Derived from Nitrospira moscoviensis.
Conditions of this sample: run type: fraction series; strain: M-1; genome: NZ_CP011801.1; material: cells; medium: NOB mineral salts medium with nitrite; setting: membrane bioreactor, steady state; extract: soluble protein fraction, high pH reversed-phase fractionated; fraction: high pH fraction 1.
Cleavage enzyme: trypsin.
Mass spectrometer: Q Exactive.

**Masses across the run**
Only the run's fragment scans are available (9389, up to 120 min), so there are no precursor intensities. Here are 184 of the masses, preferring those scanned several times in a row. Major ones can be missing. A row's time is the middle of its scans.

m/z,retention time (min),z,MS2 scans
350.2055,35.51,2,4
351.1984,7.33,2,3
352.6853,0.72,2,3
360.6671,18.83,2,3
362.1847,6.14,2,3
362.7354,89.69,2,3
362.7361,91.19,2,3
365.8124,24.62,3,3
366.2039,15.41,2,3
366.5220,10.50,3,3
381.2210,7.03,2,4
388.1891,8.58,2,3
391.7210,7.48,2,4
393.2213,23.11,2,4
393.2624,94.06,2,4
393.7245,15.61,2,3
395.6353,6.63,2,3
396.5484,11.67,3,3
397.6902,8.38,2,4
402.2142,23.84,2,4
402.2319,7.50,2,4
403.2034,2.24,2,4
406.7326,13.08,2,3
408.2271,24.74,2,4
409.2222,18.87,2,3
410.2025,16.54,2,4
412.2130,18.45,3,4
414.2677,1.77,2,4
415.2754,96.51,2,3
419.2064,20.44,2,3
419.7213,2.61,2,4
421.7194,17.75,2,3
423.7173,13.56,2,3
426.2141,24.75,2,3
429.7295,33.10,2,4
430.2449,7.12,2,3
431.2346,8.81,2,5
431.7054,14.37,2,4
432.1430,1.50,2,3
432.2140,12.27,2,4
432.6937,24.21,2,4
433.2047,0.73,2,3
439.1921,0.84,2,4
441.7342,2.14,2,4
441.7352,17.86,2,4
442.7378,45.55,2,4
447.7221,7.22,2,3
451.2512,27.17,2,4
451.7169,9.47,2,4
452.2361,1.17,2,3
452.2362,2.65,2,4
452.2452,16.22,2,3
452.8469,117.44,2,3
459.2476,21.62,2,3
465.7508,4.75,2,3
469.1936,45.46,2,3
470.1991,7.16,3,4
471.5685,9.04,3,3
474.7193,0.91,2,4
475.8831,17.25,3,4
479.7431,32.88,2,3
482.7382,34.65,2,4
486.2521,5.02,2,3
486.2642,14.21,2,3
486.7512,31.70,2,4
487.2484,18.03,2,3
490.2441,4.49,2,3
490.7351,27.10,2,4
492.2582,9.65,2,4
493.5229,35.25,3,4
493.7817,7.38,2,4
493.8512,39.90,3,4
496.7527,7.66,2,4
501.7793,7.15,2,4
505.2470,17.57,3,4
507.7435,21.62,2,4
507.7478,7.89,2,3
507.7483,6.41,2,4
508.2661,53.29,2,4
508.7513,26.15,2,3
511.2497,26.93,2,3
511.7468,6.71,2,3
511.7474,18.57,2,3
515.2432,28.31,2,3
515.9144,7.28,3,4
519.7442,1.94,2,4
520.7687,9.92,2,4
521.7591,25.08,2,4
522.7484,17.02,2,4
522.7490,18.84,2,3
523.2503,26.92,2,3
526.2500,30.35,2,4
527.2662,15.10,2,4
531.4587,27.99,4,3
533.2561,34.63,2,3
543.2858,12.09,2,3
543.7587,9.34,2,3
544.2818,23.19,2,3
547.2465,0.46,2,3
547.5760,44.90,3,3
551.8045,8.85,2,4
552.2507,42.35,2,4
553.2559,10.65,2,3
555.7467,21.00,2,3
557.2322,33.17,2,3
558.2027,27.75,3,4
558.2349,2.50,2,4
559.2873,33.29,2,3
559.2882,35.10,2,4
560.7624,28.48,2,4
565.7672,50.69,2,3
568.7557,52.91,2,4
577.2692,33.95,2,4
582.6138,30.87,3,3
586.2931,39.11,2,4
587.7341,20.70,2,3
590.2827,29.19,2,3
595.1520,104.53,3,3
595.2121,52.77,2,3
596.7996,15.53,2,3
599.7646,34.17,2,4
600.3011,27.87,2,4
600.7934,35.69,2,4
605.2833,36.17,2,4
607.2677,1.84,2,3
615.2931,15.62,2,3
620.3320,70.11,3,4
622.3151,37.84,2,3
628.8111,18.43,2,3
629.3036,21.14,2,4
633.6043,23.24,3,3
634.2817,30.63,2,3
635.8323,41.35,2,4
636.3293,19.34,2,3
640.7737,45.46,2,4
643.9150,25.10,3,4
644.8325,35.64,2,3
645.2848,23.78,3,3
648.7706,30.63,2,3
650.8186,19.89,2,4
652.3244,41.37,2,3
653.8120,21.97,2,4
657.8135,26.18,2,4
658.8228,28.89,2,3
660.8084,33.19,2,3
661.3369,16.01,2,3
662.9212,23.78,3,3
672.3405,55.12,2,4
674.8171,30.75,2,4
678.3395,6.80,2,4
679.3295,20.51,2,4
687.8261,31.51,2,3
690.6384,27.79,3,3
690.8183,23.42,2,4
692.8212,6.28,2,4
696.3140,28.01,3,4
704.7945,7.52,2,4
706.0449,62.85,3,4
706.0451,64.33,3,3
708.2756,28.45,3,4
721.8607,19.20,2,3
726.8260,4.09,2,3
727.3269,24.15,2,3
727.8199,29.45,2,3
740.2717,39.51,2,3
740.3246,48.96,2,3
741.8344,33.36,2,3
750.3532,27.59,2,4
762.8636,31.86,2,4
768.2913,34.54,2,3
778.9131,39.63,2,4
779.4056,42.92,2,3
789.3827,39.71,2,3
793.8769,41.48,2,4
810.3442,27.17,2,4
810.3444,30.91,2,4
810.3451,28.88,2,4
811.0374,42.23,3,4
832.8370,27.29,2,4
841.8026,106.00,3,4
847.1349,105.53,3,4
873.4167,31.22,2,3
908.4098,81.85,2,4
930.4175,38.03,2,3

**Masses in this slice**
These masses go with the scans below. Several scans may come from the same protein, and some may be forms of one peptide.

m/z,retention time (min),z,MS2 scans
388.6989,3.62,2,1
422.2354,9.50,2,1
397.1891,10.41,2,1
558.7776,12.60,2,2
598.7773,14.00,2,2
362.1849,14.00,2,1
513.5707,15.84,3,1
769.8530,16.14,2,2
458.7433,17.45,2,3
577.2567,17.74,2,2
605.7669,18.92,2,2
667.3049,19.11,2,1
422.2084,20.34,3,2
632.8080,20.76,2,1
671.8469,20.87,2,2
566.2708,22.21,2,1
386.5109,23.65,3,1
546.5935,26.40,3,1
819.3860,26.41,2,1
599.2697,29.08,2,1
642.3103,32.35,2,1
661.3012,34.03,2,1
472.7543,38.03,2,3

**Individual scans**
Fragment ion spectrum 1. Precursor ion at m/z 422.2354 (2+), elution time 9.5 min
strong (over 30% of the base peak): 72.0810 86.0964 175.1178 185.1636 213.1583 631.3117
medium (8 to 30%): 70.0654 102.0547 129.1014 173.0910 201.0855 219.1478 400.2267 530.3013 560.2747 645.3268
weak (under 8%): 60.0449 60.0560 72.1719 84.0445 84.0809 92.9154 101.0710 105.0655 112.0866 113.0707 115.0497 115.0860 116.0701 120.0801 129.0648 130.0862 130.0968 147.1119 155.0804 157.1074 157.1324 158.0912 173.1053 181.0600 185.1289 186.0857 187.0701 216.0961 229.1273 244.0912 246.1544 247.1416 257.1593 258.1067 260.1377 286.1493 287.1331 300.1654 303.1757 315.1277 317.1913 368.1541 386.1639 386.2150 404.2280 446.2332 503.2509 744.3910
Proposed peptide: VLAGGEAAR (99%)
From: Lipoprotein (NITMOv2_0841, A0A0K2G8H7)
Fragment annotation: 72.08 is imm(V); 84.04 is imm(E-H2O); 86.10 is imm(L/I); 101.07 is int. AG-CO; 102.05 is imm(E); 112.09 is imm(R-NH3); 115.05 is int. GG; 129.06 is int. AG; 157.11 is y1-H2O+; 157.13 is int. LA-CO; 158.09 is y1-NH3+; 173.09 is int. EA-CO; 175.12 is y1+; 185.13 is int. LA; 185.16 is a2+; 186.09 is int. AGG; 187.07 is int. GE; 201.09 is int. EA; 213.16 is b2+; 229.13 is y2-NH3+; 244.09 is int. GGE; 246.15 is y2+; 258.11 is int. GEA; 300.17 is y3-NH3+; 315.13 is int. AGGE; 317.19 is y3+; 446.23 is y4+; 503.25 is y5+; 560.27 is y6+; 631.31 is y7+; 744.39 is y8+

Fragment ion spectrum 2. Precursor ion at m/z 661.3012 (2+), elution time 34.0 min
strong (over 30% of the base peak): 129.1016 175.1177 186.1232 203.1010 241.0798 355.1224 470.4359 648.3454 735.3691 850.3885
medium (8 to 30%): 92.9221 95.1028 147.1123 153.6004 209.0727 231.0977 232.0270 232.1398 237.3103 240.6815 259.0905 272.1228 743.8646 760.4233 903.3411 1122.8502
Proposed peptide: EENVDSPTQFR (98%)
From: UDP-N-acetylglucosamine 2-epimerase (NITMOv2_3487, A0A0K2GG94)
Fragment annotation: 175.12 is y1+; 231.10 is a2+; 241.08 is b2-H2O+; 259.09 is b2+; 355.12 is b3-H2O+; 648.35 is y5+; 735.37 is y6+; 850.39 is y7+

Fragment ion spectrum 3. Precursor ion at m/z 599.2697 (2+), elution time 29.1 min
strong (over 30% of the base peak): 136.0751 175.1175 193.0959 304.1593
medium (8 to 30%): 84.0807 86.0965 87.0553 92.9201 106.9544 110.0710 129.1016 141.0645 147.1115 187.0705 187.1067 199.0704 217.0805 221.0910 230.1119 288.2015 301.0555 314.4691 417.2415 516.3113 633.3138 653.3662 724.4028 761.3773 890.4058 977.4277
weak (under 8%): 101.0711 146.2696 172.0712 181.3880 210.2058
Proposed peptide: GYSEQTLDER (99%)
From: Lipoprotein (NITMOv2_1960, A0A0K2GCQ6)
Fragment annotation: 86.10 is imm(L/I); 101.07 is imm(Q); 136.08 is imm(Y); 175.12 is y1+; 193.10 is a2+; 199.07 is int. SE-H2O; 217.08 is int. SE; 221.09 is b2+; 230.11 is int. QT; 304.16 is y2+; 633.31 is y5+; 761.38 is y6+; 890.41 is y7+

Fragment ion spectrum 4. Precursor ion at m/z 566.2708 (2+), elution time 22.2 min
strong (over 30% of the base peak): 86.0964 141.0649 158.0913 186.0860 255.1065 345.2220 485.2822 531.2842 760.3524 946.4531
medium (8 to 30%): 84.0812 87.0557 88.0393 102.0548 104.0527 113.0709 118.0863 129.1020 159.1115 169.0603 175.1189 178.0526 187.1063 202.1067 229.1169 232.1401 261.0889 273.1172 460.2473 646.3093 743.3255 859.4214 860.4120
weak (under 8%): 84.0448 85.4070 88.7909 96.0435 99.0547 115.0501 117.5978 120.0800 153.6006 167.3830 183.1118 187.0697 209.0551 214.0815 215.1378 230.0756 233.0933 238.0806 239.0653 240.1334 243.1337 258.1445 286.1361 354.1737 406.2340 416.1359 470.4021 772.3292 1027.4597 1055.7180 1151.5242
Proposed peptide: NASVNDADLGR (99%)
From: Adenosylcobinamide-GDP ribazoletransferase (cobS, A0A0K2GAP0)
Fragment annotation: 86.10 is imm(L/I); 87.06 is a1+; 88.04 is imm(D); 158.09 is a2+; 159.11 is int. SV-CO; 169.06 is b2-NH3+; 175.12 is y1+; 186.09 is b2+; 187.07 is int. DA; 187.11 is int. SV; 229.12 is int. DL; 230.08 is int. ND; 232.14 is y2+; 240.13 is int. ASV-H2O; 255.11 is b3-H2O+; 258.14 is int. ASV; 273.12 is b3+; 286.14 is int. DLG; 345.22 is y3+; 354.17 is b4-H2O+; 416.14 is int. NDAD; 460.25 is y4+; 531.28 is y5+; 646.31 is y6+; 743.33 is y7-NH3+; 760.35 is y7+; 859.42 is y8+; 946.45 is y9+

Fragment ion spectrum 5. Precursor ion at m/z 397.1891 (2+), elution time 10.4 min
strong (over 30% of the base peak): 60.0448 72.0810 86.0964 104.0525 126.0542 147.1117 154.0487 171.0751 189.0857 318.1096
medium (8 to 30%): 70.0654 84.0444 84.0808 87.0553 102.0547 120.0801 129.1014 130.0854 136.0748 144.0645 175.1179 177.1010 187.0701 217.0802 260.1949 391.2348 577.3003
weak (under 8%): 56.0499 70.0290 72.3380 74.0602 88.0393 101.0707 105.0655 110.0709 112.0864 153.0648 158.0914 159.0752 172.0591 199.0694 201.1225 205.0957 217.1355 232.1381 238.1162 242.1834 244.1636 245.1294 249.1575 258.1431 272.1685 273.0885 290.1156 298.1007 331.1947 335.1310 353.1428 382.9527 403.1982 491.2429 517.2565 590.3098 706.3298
Proposed peptide: SEGEMLK (95%)
From: DNA-directed RNA polymerase subunit alpha (rpoA, A0A0K2G9L2)
Fragment annotation: 60.04 is a1+; 84.04 is imm(E-H2O); 84.08 is imm(K-NH3); 86.10 is imm(L/I); 102.05 is imm(E); 104.05 is imm(M); 129.10 is y1-H2O+; 130.09 is y1-NH3+; 147.11 is y1+; 159.08 is int. EG-CO; 187.07 is int. EG; 189.09 is a2+; 199.07 is b2-H2O+; 217.08 is b2+; 217.14 is int. ML-CO; 242.18 is y2-H2O+; 245.13 is int. ML; 260.19 is y2+; 318.11 is int. GEM; 391.23 is y3+; 577.30 is y5+

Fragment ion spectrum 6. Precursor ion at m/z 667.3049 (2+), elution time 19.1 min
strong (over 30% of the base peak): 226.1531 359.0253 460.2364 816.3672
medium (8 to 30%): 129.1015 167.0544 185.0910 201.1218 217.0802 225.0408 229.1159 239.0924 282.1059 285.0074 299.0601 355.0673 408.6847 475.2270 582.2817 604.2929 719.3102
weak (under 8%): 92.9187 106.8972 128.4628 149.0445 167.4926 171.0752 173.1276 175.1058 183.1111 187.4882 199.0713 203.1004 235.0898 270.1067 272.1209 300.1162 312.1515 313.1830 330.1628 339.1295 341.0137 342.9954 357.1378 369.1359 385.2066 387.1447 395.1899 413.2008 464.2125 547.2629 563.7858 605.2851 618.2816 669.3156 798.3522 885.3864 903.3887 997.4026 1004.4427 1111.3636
Proposed peptide: IDTTSPN(+0.98)GSPKSE (99%)
From: DNA-directed RNA polymerase subunit alpha (rpoA, A0A0K2G9L2)
Fragment annotation: 201.12 is a2+; 217.08 is y2-H2O+; 229.12 is b2+; 235.09 is y2+; 270.11 is int. PN(+0.98)G; 282.11 is int. SPN(+0.98)-H2O; 300.12 is int. SPN(+0.98); 312.15 is b3-H2O+; 313.18 is int. SPK; 330.16 is b3+; 357.14 is int. SPN(+0.98)G; 408.68 is y8++; 413.20 is b4-H2O+; 460.24 is y4+; 547.26 is y5+; 582.28 is int. PN(+0.98)GSPK; 604.29 is y6+; 719.31 is y7+; 798.35 is y8-H2O+; 816.37 is y8+; 885.39 is y9-H2O+; 903.39 is y9+; 1004.44 is y10+

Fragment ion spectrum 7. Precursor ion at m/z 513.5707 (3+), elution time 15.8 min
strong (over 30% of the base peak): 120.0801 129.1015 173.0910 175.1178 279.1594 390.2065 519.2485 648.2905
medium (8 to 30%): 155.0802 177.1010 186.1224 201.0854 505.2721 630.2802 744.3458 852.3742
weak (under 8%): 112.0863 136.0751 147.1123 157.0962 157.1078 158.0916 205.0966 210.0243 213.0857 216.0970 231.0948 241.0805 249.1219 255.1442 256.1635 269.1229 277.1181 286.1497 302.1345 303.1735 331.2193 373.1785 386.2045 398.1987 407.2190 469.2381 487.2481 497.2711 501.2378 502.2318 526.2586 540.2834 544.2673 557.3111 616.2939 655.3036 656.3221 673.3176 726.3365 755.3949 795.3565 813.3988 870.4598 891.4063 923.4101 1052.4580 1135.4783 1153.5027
Proposed peptide: AEGKTEAGFEESQR (99%)
From: DNA-directed RNA polymerase subunit alpha (rpoA, A0A0K2G9L2)
Fragment annotation: 112.09 is imm(R-NH3); 120.08 is imm(F); 157.11 is y1-H2O+; 158.09 is y1-NH3+; 173.09 is a2+; 175.12 is y1+; 177.10 is int. GF-CO; 186.12 is int. GK; 201.09 is b2+; 205.10 is int. GF; 213.09 is int. TE-H2O; 216.10 is int. SQ; 231.09 is int. TE; 249.12 is int. FE-CO; 277.12 is int. FE; 286.15 is y2-NH3+; 302.13 is int. TEA; 303.17 is y2+; 373.18 is y3-NH3+; 386.20 is b4+; 390.21 is y3+; 469.24 is b5-H2O+; 487.25 is b5+; 501.24 is y4-H2O+; 519.25 is y4+; 616.29 is b6+; 630.28 is y5-H2O+; 648.29 is y5+; 726.34 is b8-H2O+; 744.35 is b8+; 795.36 is y6+; 852.37 is y7+; 891.41 is b9+; 923.41 is y8+; 1052.46 is y9+; 1153.50 is y10+

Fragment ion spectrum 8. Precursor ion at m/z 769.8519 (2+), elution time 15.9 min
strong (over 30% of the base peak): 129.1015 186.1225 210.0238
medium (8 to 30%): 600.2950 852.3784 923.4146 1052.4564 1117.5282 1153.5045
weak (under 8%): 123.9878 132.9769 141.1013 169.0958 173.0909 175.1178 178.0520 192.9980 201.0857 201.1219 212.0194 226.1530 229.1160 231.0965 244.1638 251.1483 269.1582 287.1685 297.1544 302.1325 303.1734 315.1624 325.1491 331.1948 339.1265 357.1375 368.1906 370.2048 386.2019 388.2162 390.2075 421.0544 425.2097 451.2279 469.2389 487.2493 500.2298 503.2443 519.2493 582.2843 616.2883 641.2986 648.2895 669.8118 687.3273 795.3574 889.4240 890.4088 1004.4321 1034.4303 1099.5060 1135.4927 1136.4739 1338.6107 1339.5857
The same neutral mass as scan 7, in a different charge state and at about the same time. Shared peaks include that scan's y3+, y4+, y5+, y6+, y7+, y8+, y9+ and y10+.
Proposed peptide: AEGKTEAGFEESQR (99%)
From: DNA-directed RNA polymerase subunit alpha (rpoA, A0A0K2G9L2)
Fragment annotation: 173.09 is a2+; 175.12 is y1+; 201.09 is b2+; 269.16 is int. GKT-H2O; 287.17 is int. GKT; 297.15 is int. EGK-H2O; 302.13 is int. TEA; 303.17 is y2+; 315.16 is int. EGK; 368.19 is b4-H2O+; 386.20 is b4+; 390.21 is y3+; 469.24 is b5-H2O+; 487.25 is b5+; 519.25 is y4+; 616.29 is b6+; 641.30 is y11++; 648.29 is y5+; 669.81 is y12++; 687.33 is b7+; 795.36 is y6+; 852.38 is y7+; 923.41 is y8+; 1052.46 is y9+; 1135.49 is y10-H2O+; 1136.47 is y10-NH3+; 1153.50 is y10+; 1338.61 is y12+

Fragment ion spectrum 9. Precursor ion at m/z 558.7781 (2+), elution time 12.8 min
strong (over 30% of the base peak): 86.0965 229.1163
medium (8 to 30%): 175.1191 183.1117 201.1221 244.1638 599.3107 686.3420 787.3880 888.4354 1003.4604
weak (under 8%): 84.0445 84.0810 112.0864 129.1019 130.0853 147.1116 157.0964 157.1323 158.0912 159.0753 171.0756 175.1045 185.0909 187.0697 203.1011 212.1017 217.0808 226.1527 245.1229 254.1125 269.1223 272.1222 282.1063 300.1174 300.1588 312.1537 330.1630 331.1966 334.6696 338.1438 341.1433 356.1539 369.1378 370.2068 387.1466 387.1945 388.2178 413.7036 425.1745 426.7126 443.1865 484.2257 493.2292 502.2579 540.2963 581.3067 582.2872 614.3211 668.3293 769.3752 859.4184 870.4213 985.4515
Against scan 6, the neutral mass is about 217.05 Da lighter. Shared peaks include that scan's b2+ and b3+. Shifted by that mass, divided by the ion's charge: scan 6's y7+ to 502.26 (y5+ here), y8+ to 599.31 (y6+ here), y8++ to 300.16 (y6++ here), y9+ to 686.34 (y7+ here), y10+ to 787.39 (y8+ here).
Proposed peptide: IDTTSPNGSPK (99%)
From: DNA-directed RNA polymerase subunit alpha (rpoA, A0A0K2G9L2)
Fragment annotation: 84.08 is imm(K-NH3); 86.10 is imm(L/I); 129.10 is y1-H2O+; 130.09 is y1-NH3+; 147.11 is y1+; 157.10 is int. SP-CO; 175.10 is int. TT-CO; 185.09 is int. SP; 201.12 is a2+; 203.10 is int. TT; 212.10 is int. PN; 217.08 is int. DT; 226.15 is y2-H2O+; 229.12 is b2+; 244.16 is y2+; 269.12 is int. PNG; 300.16 is y6++; 312.15 is b3-H2O+; 330.16 is b3+; 331.20 is y3+; 334.67 is y7-H2O++; 356.15 is int. SPNG; 370.21 is y4-H2O+; 388.22 is y4+; 493.23 is y10-H2O++; 502.26 is y5+; 582.29 is y6-NH3+; 599.31 is y6+; 668.33 is y7-H2O+; 686.34 is y7+; 769.38 is y8-H2O+; 787.39 is y8+; 870.42 is y9-H2O+; 888.44 is y9+; 985.45 is y10-H2O+; 1003.46 is y10+

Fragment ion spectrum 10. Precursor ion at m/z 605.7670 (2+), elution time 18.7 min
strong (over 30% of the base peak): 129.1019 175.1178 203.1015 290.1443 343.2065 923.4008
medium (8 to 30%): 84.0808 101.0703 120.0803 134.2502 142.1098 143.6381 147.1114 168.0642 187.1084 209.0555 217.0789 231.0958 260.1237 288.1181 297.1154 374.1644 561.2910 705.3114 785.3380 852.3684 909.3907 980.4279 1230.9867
Proposed peptide: TEAGFE(+57.02)ESQR (35%) or TEAGFEE(+57.02)SQR (35%)
From: DNA-directed RNA polymerase subunit alpha (rpoA, A0A0K2G9L2), if the peptide is right
Fragment annotation for the leading candidate: 101.07 is imm(Q); 120.08 is imm(F); 175.12 is y1+; 203.10 is a2+; 217.08 is int. ES; 231.10 is b2+; 705.31 is y5+; 852.37 is y6+; 909.39 is y7+; 980.43 is y8+

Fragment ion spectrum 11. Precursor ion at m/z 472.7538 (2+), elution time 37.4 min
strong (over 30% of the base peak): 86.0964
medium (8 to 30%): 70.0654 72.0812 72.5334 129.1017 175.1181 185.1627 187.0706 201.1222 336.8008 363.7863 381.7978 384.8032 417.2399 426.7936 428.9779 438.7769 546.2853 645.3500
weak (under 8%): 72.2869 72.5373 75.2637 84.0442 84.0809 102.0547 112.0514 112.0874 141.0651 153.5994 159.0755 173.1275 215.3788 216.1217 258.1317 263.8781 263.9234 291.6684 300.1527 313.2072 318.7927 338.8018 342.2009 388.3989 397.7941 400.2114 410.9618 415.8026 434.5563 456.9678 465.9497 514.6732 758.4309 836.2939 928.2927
Proposed peptide: ADIVELER (99%)
From: histidine kinase (NITMOv2_4540, A0A0K2GJ87)
Fragment annotation: 72.08 is imm(V); 84.04 is imm(E-H2O); 86.10 is imm(L/I); 102.05 is imm(E); 112.09 is imm(R-NH3); 159.08 is a2+; 175.12 is y1+; 187.07 is b2+; 300.15 is b3+; 342.20 is int. IVE; 400.21 is y3-NH3+; 417.24 is y3+; 546.29 is y4+; 645.35 is y5+; 758.43 is y6+

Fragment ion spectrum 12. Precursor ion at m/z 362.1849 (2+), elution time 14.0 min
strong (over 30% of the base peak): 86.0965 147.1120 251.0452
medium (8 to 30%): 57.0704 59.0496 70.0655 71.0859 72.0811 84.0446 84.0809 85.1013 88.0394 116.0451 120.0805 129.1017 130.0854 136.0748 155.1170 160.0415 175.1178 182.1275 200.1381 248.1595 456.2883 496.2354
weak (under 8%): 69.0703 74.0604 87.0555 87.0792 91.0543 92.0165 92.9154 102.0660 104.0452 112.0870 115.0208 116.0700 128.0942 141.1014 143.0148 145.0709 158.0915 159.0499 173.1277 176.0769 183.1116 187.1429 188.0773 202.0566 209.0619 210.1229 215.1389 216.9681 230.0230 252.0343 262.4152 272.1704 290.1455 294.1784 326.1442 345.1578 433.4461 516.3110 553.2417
Proposed peptide: no reliable match

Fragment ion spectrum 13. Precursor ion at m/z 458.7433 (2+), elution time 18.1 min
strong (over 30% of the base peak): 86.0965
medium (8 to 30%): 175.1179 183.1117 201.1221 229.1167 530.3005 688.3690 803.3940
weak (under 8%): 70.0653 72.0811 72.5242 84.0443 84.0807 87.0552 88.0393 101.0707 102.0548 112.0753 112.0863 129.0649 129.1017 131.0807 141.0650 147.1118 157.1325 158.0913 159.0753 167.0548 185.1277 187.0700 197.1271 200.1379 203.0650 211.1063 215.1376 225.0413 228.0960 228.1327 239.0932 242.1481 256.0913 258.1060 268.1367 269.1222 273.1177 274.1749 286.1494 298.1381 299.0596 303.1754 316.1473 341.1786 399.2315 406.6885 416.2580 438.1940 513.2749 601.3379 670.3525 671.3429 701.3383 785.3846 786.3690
Proposed peptide: LDSANLQR (99%)
From: Pentapeptide repeat protein (NITMOv2_3836, A0A0K2GGY8)
Fragment annotation: 84.04 is imm(Q-NH3); 86.10 is imm(L/I); 87.06 is imm(N); 88.04 is imm(D); 101.07 is imm(Q); 112.09 is imm(R-NH3); 131.08 is int. SA-CO; 141.07 is int. SA-H2O; 158.09 is y1-NH3+; 159.08 is int. SA; 175.12 is y1+; 200.14 is int. NL-CO; 201.12 is a2+; 203.07 is int. DS; 211.11 is b2-H2O+; 228.13 is int. NL; 229.12 is b2+; 242.15 is int. LQ; 273.12 is int. SAN; 286.15 is y2-NH3+; 298.14 is b3-H2O+; 303.18 is y2+; 316.15 is b3+; 399.23 is y3-NH3+; 416.26 is y3+; 513.27 is y4-NH3+; 530.30 is y4+; 601.34 is y5+; 670.35 is y6-H2O+; 671.34 is y6-NH3+; 688.37 is y6+; 785.38 is y7-H2O+; 786.37 is y7-NH3+; 803.39 is y7+

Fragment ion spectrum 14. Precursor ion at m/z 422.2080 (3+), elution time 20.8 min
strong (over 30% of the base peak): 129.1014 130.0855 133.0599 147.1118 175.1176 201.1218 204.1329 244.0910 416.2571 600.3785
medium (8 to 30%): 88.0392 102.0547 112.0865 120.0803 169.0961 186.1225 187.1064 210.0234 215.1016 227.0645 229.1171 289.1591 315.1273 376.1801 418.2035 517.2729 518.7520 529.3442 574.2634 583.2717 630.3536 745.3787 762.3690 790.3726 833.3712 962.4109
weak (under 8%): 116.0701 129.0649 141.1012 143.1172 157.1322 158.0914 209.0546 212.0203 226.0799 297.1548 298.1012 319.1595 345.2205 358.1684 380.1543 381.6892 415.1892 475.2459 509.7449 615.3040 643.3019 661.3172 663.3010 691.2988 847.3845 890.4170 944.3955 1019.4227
Proposed peptide: VEEREFVGDGK (99%)
From: Large ribosomal subunit protein bL19 (rplS, A0A0K2GG95)
Fragment annotation: 88.04 is imm(D); 102.05 is imm(E); 112.09 is imm(R-NH3); 120.08 is imm(F); 129.10 is y1-H2O+; 130.09 is y1-NH3+; 147.11 is y1+; 186.12 is y2-H2O+; 187.11 is y2-NH3+; 201.12 is a2+; 204.13 is y2+; 229.12 is b2+; 319.16 is y3+; 358.17 is y4-H2O+; 376.18 is y4+; 415.19 is int. EER; 475.25 is y5+; 509.74 is y9-H2O++; 518.75 is y9++; 574.26 is y10-H2O++; 583.27 is y10++; 615.30 is a5+; 643.30 is b5+; 762.37 is a6+; 790.37 is b6+
Further peaks fit a co-eluting peptide: VDLVENR (2+, m/z 422.73): 175.12 is y1+; 215.10 is b2+; 289.16 is y2+; 418.20 is y3+; 517.27 is y4+; 630.35 is y5+; 745.38 is y6+

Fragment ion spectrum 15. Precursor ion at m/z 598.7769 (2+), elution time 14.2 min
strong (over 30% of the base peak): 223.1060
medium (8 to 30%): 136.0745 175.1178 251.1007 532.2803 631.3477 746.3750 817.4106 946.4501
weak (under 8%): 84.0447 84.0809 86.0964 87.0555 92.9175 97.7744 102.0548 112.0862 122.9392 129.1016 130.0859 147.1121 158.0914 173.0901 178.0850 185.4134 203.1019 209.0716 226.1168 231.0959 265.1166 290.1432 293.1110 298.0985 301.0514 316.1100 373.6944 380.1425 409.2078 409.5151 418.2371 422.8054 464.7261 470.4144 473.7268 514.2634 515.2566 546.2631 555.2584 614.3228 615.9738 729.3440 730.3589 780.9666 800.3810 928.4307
Proposed peptide: SYEADVNKDR (99%)
From: Gamma-glutamyl phosphate reductase (proA, A0A0K2GAX5)
Fragment annotation: 84.04 is imm(E-H2O); 84.08 is imm(K-NH3); 87.06 is imm(N); 102.05 is imm(E); 112.09 is imm(R-NH3); 136.07 is imm(Y); 158.09 is y1-NH3+; 175.12 is y1+; 223.11 is a2+; 251.10 is b2+; 265.12 is int. YE-CO; 290.14 is y2+; 293.11 is int. YE; 298.10 is int. EAD-H2O; 316.11 is int. EAD; 373.69 is y6++; 380.14 is b3+; 409.21 is y7++; 418.24 is y3+; 464.73 is y8-H2O++; 473.73 is y8++; 514.26 is y4-H2O+; 515.26 is y4-NH3+; 532.28 is y4+; 555.26 is y9++; 614.32 is y5-NH3+; 631.35 is y5+; 729.34 is y6-NH3+; 746.38 is y6+; 800.38 is y7-NH3+; 817.41 is y7+; 946.45 is y8+

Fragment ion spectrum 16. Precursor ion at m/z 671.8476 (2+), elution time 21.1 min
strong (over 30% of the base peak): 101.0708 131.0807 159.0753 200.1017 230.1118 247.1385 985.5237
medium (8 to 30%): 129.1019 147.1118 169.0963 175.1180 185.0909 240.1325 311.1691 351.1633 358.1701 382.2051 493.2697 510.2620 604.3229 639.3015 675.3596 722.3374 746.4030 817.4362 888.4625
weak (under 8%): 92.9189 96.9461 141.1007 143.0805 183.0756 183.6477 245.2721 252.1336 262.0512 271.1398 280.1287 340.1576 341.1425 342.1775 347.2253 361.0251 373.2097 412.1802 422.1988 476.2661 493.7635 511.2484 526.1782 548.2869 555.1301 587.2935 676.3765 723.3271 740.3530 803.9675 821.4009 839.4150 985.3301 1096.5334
Proposed peptide: SAAQPAAAAQETVK (99%)
From: Large ribosomal subunit protein bL19 (rplS, A0A0K2GG95)
Fragment annotation: 101.07 is imm(Q); 129.10 is y1-H2O+; 131.08 is a2+; 141.10 is int. PA-CO; 143.08 is int. AA; 147.11 is y1+; 159.08 is b2+; 169.10 is int. PA; 200.10 is int. AQ; 230.11 is b3+; 240.13 is int. PAA; 271.14 is int. AAQ; 311.17 is int. PAAA; 340.16 is b4-H2O+; 341.14 is b4-NH3+; 342.18 is int. AAAQ; 347.23 is y3+; 358.17 is b4+; 382.21 is int. PAAAA; 476.27 is y4+; 493.27 is y10++; 510.26 is int. PAAAAQ; 548.29 is y11-H2O++; 587.29 is y5-NH3+; 604.32 is y5+; 675.36 is y6+; 722.34 is b9-NH3+; 746.40 is y7+; 817.44 is y8+; 888.46 is y9+; 985.52 is y10+; 1096.53 is y11-NH3+

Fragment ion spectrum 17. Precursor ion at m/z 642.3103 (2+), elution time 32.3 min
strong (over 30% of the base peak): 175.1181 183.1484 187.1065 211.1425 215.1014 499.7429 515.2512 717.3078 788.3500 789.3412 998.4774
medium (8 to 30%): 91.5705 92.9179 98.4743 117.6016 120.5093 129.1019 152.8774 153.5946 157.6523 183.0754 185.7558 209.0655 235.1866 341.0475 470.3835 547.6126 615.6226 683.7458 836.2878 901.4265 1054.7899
Proposed peptide: DVAPLASDQPDR (99%)
From: Putative Uncharacterized ABC-type transport system, permease component YbbP (NITMOv2_0267, A0A0K2G6V5)
Fragment annotation: 175.12 is y1+; 183.15 is int. PL-CO; 187.11 is a2+; 211.14 is int. PL; 215.10 is b2+; 499.74 is y9++; 515.25 is y4+; 717.31 is y6+; 788.35 is y7+; 901.43 is y8+; 998.48 is y9+

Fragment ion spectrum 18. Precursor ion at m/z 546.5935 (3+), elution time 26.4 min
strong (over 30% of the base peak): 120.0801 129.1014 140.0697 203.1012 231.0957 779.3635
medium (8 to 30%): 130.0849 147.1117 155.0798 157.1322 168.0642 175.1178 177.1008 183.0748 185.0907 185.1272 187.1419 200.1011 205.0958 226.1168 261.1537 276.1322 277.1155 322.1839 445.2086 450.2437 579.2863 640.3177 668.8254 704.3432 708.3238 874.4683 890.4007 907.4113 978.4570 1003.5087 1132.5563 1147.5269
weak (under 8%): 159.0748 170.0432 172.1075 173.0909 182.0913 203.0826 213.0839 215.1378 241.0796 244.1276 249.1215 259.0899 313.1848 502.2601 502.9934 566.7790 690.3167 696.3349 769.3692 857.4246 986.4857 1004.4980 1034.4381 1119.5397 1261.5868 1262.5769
Proposed peptide: TEAGFEESQREINK (99%)
From: DNA-directed RNA polymerase subunit alpha (rpoA, A0A0K2G9L2)
Fragment annotation: 120.08 is imm(F); 129.10 is y1-H2O+; 130.08 is y1-NH3+; 147.11 is y1+; 177.10 is int. GF-CO; 203.10 is a2+; 205.10 is int. GF; 213.08 is b2-H2O+; 231.10 is b2+; 241.08 is int. EE-H2O; 244.13 is y2-NH3+; 249.12 is int. FE-CO; 259.09 is int. EE; 261.15 is y2+; 276.13 is int. AGF; 277.12 is int. FE; 502.26 is y8++; 566.78 is y9++; 640.32 is y10++; 668.83 is y11++; 704.34 is y12++; 874.47 is y7+; 986.49 is y8-NH3+; 1003.51 is y8+; 1132.56 is y9+

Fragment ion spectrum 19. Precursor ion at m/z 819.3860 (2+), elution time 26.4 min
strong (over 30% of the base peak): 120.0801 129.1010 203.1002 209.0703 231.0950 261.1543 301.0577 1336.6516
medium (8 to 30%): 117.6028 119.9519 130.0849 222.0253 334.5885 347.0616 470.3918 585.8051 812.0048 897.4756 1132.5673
Same neutral mass as scan 18, in a different charge state and at about the same time. Recurring here: that scan's b2+, y2+ and y9+.
Proposed peptide: TEAGFEESQREINK (90%)
From: DNA-directed RNA polymerase subunit alpha (rpoA, A0A0K2G9L2)
Fragment annotation: 120.08 is imm(F); 129.10 is y1-H2O+; 130.08 is y1-NH3+; 203.10 is a2+; 231.10 is b2+; 261.15 is y2+; 1132.57 is y9+; 1336.65 is y11+

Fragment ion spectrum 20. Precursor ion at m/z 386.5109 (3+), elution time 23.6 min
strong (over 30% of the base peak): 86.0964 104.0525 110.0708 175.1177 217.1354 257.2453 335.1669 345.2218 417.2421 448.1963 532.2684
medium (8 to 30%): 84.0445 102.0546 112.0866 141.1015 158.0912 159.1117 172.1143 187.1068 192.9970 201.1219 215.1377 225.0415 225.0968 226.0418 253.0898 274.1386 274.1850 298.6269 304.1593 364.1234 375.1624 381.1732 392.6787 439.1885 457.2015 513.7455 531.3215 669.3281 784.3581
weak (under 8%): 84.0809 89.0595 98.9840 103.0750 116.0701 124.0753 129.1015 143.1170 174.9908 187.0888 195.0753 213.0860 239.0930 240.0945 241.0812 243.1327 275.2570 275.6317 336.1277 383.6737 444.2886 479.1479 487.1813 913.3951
Proposed peptide: MLEDHDIER (99%)
From: PPM-type phosphatase domain-containing protein (NITMOv2_1451, A0A0K2GAA2)
Fragment annotation: 84.04 is imm(E-H2O); 86.10 is imm(L/I); 102.05 is imm(E); 104.05 is imm(M); 110.07 is imm(H); 112.09 is imm(R-NH3); 158.09 is y1-NH3+; 175.12 is y1+; 215.14 is int. LE-CO; 217.14 is a2+; 225.10 is int. DH-CO; 243.13 is int. LE; 253.09 is int. DH; 304.16 is y2+; 335.17 is y5++; 383.67 is y6-H2O++; 392.68 is y6++; 417.24 is y3+; 448.20 is y7-H2O++; 457.20 is y7++; 513.75 is y8++; 532.27 is y4+; 669.33 is y5+; 784.36 is y6+; 913.40 is y7+

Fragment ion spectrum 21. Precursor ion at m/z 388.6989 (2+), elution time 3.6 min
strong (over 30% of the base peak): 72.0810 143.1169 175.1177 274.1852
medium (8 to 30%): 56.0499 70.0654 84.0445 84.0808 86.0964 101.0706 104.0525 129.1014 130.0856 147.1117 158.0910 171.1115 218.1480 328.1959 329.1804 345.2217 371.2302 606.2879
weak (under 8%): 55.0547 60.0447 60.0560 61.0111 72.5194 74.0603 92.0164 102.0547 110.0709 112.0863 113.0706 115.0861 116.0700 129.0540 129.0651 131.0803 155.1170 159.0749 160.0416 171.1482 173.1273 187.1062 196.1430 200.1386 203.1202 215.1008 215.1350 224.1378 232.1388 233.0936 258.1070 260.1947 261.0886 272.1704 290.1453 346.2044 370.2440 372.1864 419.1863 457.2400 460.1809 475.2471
Proposed peptide: AVMEQAK (90%)
From: Gamma-glutamyl phosphate reductase (proA, A0A0K2GAX5)
Fragment annotation: 72.08 is imm(V); 84.04 is imm(E-H2O); 84.08 is imm(K-NH3); 101.07 is imm(Q); 102.05 is imm(E); 104.05 is imm(M); 129.10 is y1-H2O+; 130.09 is y1-NH3+; 143.12 is a2+; 147.11 is y1+; 171.11 is b2+; 200.14 is y2-H2O+; 218.15 is y2+; 233.09 is int. ME-CO; 258.11 is int. EQ; 261.09 is int. ME; 328.20 is y3-H2O+; 329.18 is y3-NH3+; 346.20 is y3+; 457.24 is y4-H2O+; 460.18 is int. MEQA; 475.25 is y4+; 606.29 is y5+

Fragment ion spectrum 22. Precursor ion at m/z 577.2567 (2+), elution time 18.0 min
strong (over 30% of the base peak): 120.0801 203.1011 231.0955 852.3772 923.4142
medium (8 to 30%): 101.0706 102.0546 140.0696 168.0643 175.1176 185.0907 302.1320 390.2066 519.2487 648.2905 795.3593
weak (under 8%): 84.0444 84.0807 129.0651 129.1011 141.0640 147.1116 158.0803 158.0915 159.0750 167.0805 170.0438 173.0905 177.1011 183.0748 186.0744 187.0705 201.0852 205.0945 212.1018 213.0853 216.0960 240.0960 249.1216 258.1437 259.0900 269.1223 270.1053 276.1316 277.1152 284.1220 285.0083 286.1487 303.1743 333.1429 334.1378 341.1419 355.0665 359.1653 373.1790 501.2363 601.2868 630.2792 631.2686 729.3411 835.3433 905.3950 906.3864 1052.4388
Compared with scan 8, this peptide measures about 385.19 Da lighter. Recurring here: scan 8's y1+, y2+, y3+, y4+, y5+, y6+, y7+ and y8+. Moved by the same mass: scan 8's b6+ to 231.10 (b2+ here), b7+ to 302.13 (b3+ here).
Proposed peptide: TEAGFEESQR (99%)
From: DNA-directed RNA polymerase subunit alpha (rpoA, A0A0K2G9L2)
Fragment annotation: 84.04 is imm(E-H2O); 101.07 is imm(Q); 102.05 is imm(E); 120.08 is imm(F); 129.07 is int. AG; 158.09 is y1-NH3+; 173.09 is int. EA-CO; 175.12 is y1+; 177.10 is int. GF-CO; 183.07 is int. EA-H2O; 201.09 is int. EA; 203.10 is a2+; 205.09 is int. GF; 213.09 is b2-H2O+; 216.10 is int. SQ; 231.10 is b2+; 249.12 is int. FE-CO; 259.09 is int. EE; 276.13 is int. AGF; 277.12 is int. FE; 284.12 is b3-H2O+; 286.15 is y2-NH3+; 302.13 is b3+; 303.17 is y2+; 334.14 is int. GFE; 341.14 is b4-H2O+; 373.18 is y3-NH3+; 390.21 is y3+; 501.24 is y4-H2O+; 519.25 is y4+; 630.28 is y5-H2O+; 631.27 is y5-NH3+; 648.29 is y5+; 795.36 is y6+; 852.38 is y7+; 906.39 is y8-NH3+; 923.41 is y8+

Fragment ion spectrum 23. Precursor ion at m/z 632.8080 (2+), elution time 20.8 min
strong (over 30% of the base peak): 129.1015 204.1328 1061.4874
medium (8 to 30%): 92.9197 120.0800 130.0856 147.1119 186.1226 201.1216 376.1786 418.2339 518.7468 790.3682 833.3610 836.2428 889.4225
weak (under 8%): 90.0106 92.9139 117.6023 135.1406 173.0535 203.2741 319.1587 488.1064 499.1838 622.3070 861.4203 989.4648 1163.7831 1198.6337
The same neutral mass as scan 14, at another charge and at about the same time. Shared peaks include scan 14's b6+, y1+, y2+, y3+ and y4+.
Proposed peptide: VEEREFVGDGK (99%)
From: Large ribosomal subunit protein bL19 (rplS, A0A0K2GG95)
Fragment annotation: 120.08 is imm(F); 129.10 is y1-H2O+; 130.09 is y1-NH3+; 147.11 is y1+; 173.05 is int. GD; 186.12 is y2-H2O+; 201.12 is a2+; 204.13 is y2+; 319.16 is y3+; 376.18 is y4+; 790.37 is b6+; 1061.49 is b9+

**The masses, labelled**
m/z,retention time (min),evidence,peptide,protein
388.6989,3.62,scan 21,AVMEQAK,proA
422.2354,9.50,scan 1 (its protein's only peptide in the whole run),VLAGGEAAR,Lipoprotein (A0A0K2G8H7) (rests on one peptide)
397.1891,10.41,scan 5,SEGEMLK,rpoA
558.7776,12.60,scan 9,IDTTSPNGSPK,rpoA
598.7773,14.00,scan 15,SYEADVNKDR,proA
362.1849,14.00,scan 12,unknown,-
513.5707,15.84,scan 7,AEGKTEAGFEESQR,rpoA
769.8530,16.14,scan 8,AEGKTEAGFEESQR,rpoA
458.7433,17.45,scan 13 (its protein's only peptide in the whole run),LDSANLQR,Pentapeptide repeat protein (A0A0K2GGY8) (rests on one peptide)
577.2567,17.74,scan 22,TEAGFEESQR,rpoA
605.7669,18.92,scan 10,TEAGFE(+57.02)ESQR (only a guess),"rpoA, if the peptide is right"
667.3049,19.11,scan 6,IDTTSPN(+0.98)GSPKSE,rpoA
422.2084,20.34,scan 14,VEEREFVGDGK,rplS
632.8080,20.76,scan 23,VEEREFVGDGK,rplS
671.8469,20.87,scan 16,SAAQPAAAAQETVK,rplS
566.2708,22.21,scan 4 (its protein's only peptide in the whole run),NASVNDADLGR,cobS (rests on one peptide)
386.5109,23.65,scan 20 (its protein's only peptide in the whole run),MLEDHDIER,PPM-type phosphatase domain-containing protein (A0A0K2GAA2) (rests on one peptide)
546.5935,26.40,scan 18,TEAGFEESQREINK,rpoA
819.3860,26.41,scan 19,TEAGFEESQREINK,rpoA
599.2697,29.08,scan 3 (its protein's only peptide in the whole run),GYSEQTLDER,Lipoprotein (A0A0K2GCQ6) (rests on one peptide)
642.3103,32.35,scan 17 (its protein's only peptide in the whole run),DVAPLASDQPDR,"Putative Uncharacterized ABC-type transport system, permease component YbbP (A0A0K2G6V5) (rests on one peptide)"
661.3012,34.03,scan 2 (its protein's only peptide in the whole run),EENVDSPTQFR,UDP-N-acetylglucosamine 2-epimerase (A0A0K2GG94) (rests on one peptide)
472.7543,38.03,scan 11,ADIVELER,histidine kinase (A0A0K2GJ87)

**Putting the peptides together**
- Scans 5, 6, 7, 8, 9, 18, 19 and 22: 6 peptides of DNA-directed RNA polymerase subunit alpha (rpoA, A0A0K2G9L2). These scans cover residues 236-253, 287-293 and 320-332 of its 332 residues. Scan 10 may belong here too.
- Scans 14, 16 and 23: 2 peptides of Large ribosomal subunit protein bL19 (rplS, A0A0K2GG95). These scans cover residues 109-133 of its 134 residues.
- Scans 15 and 21: 2 peptides of Gamma-glutamyl phosphate reductase (proA, A0A0K2GAX5). These scans cover residues 64-73 and 223-229 of its 454 residues.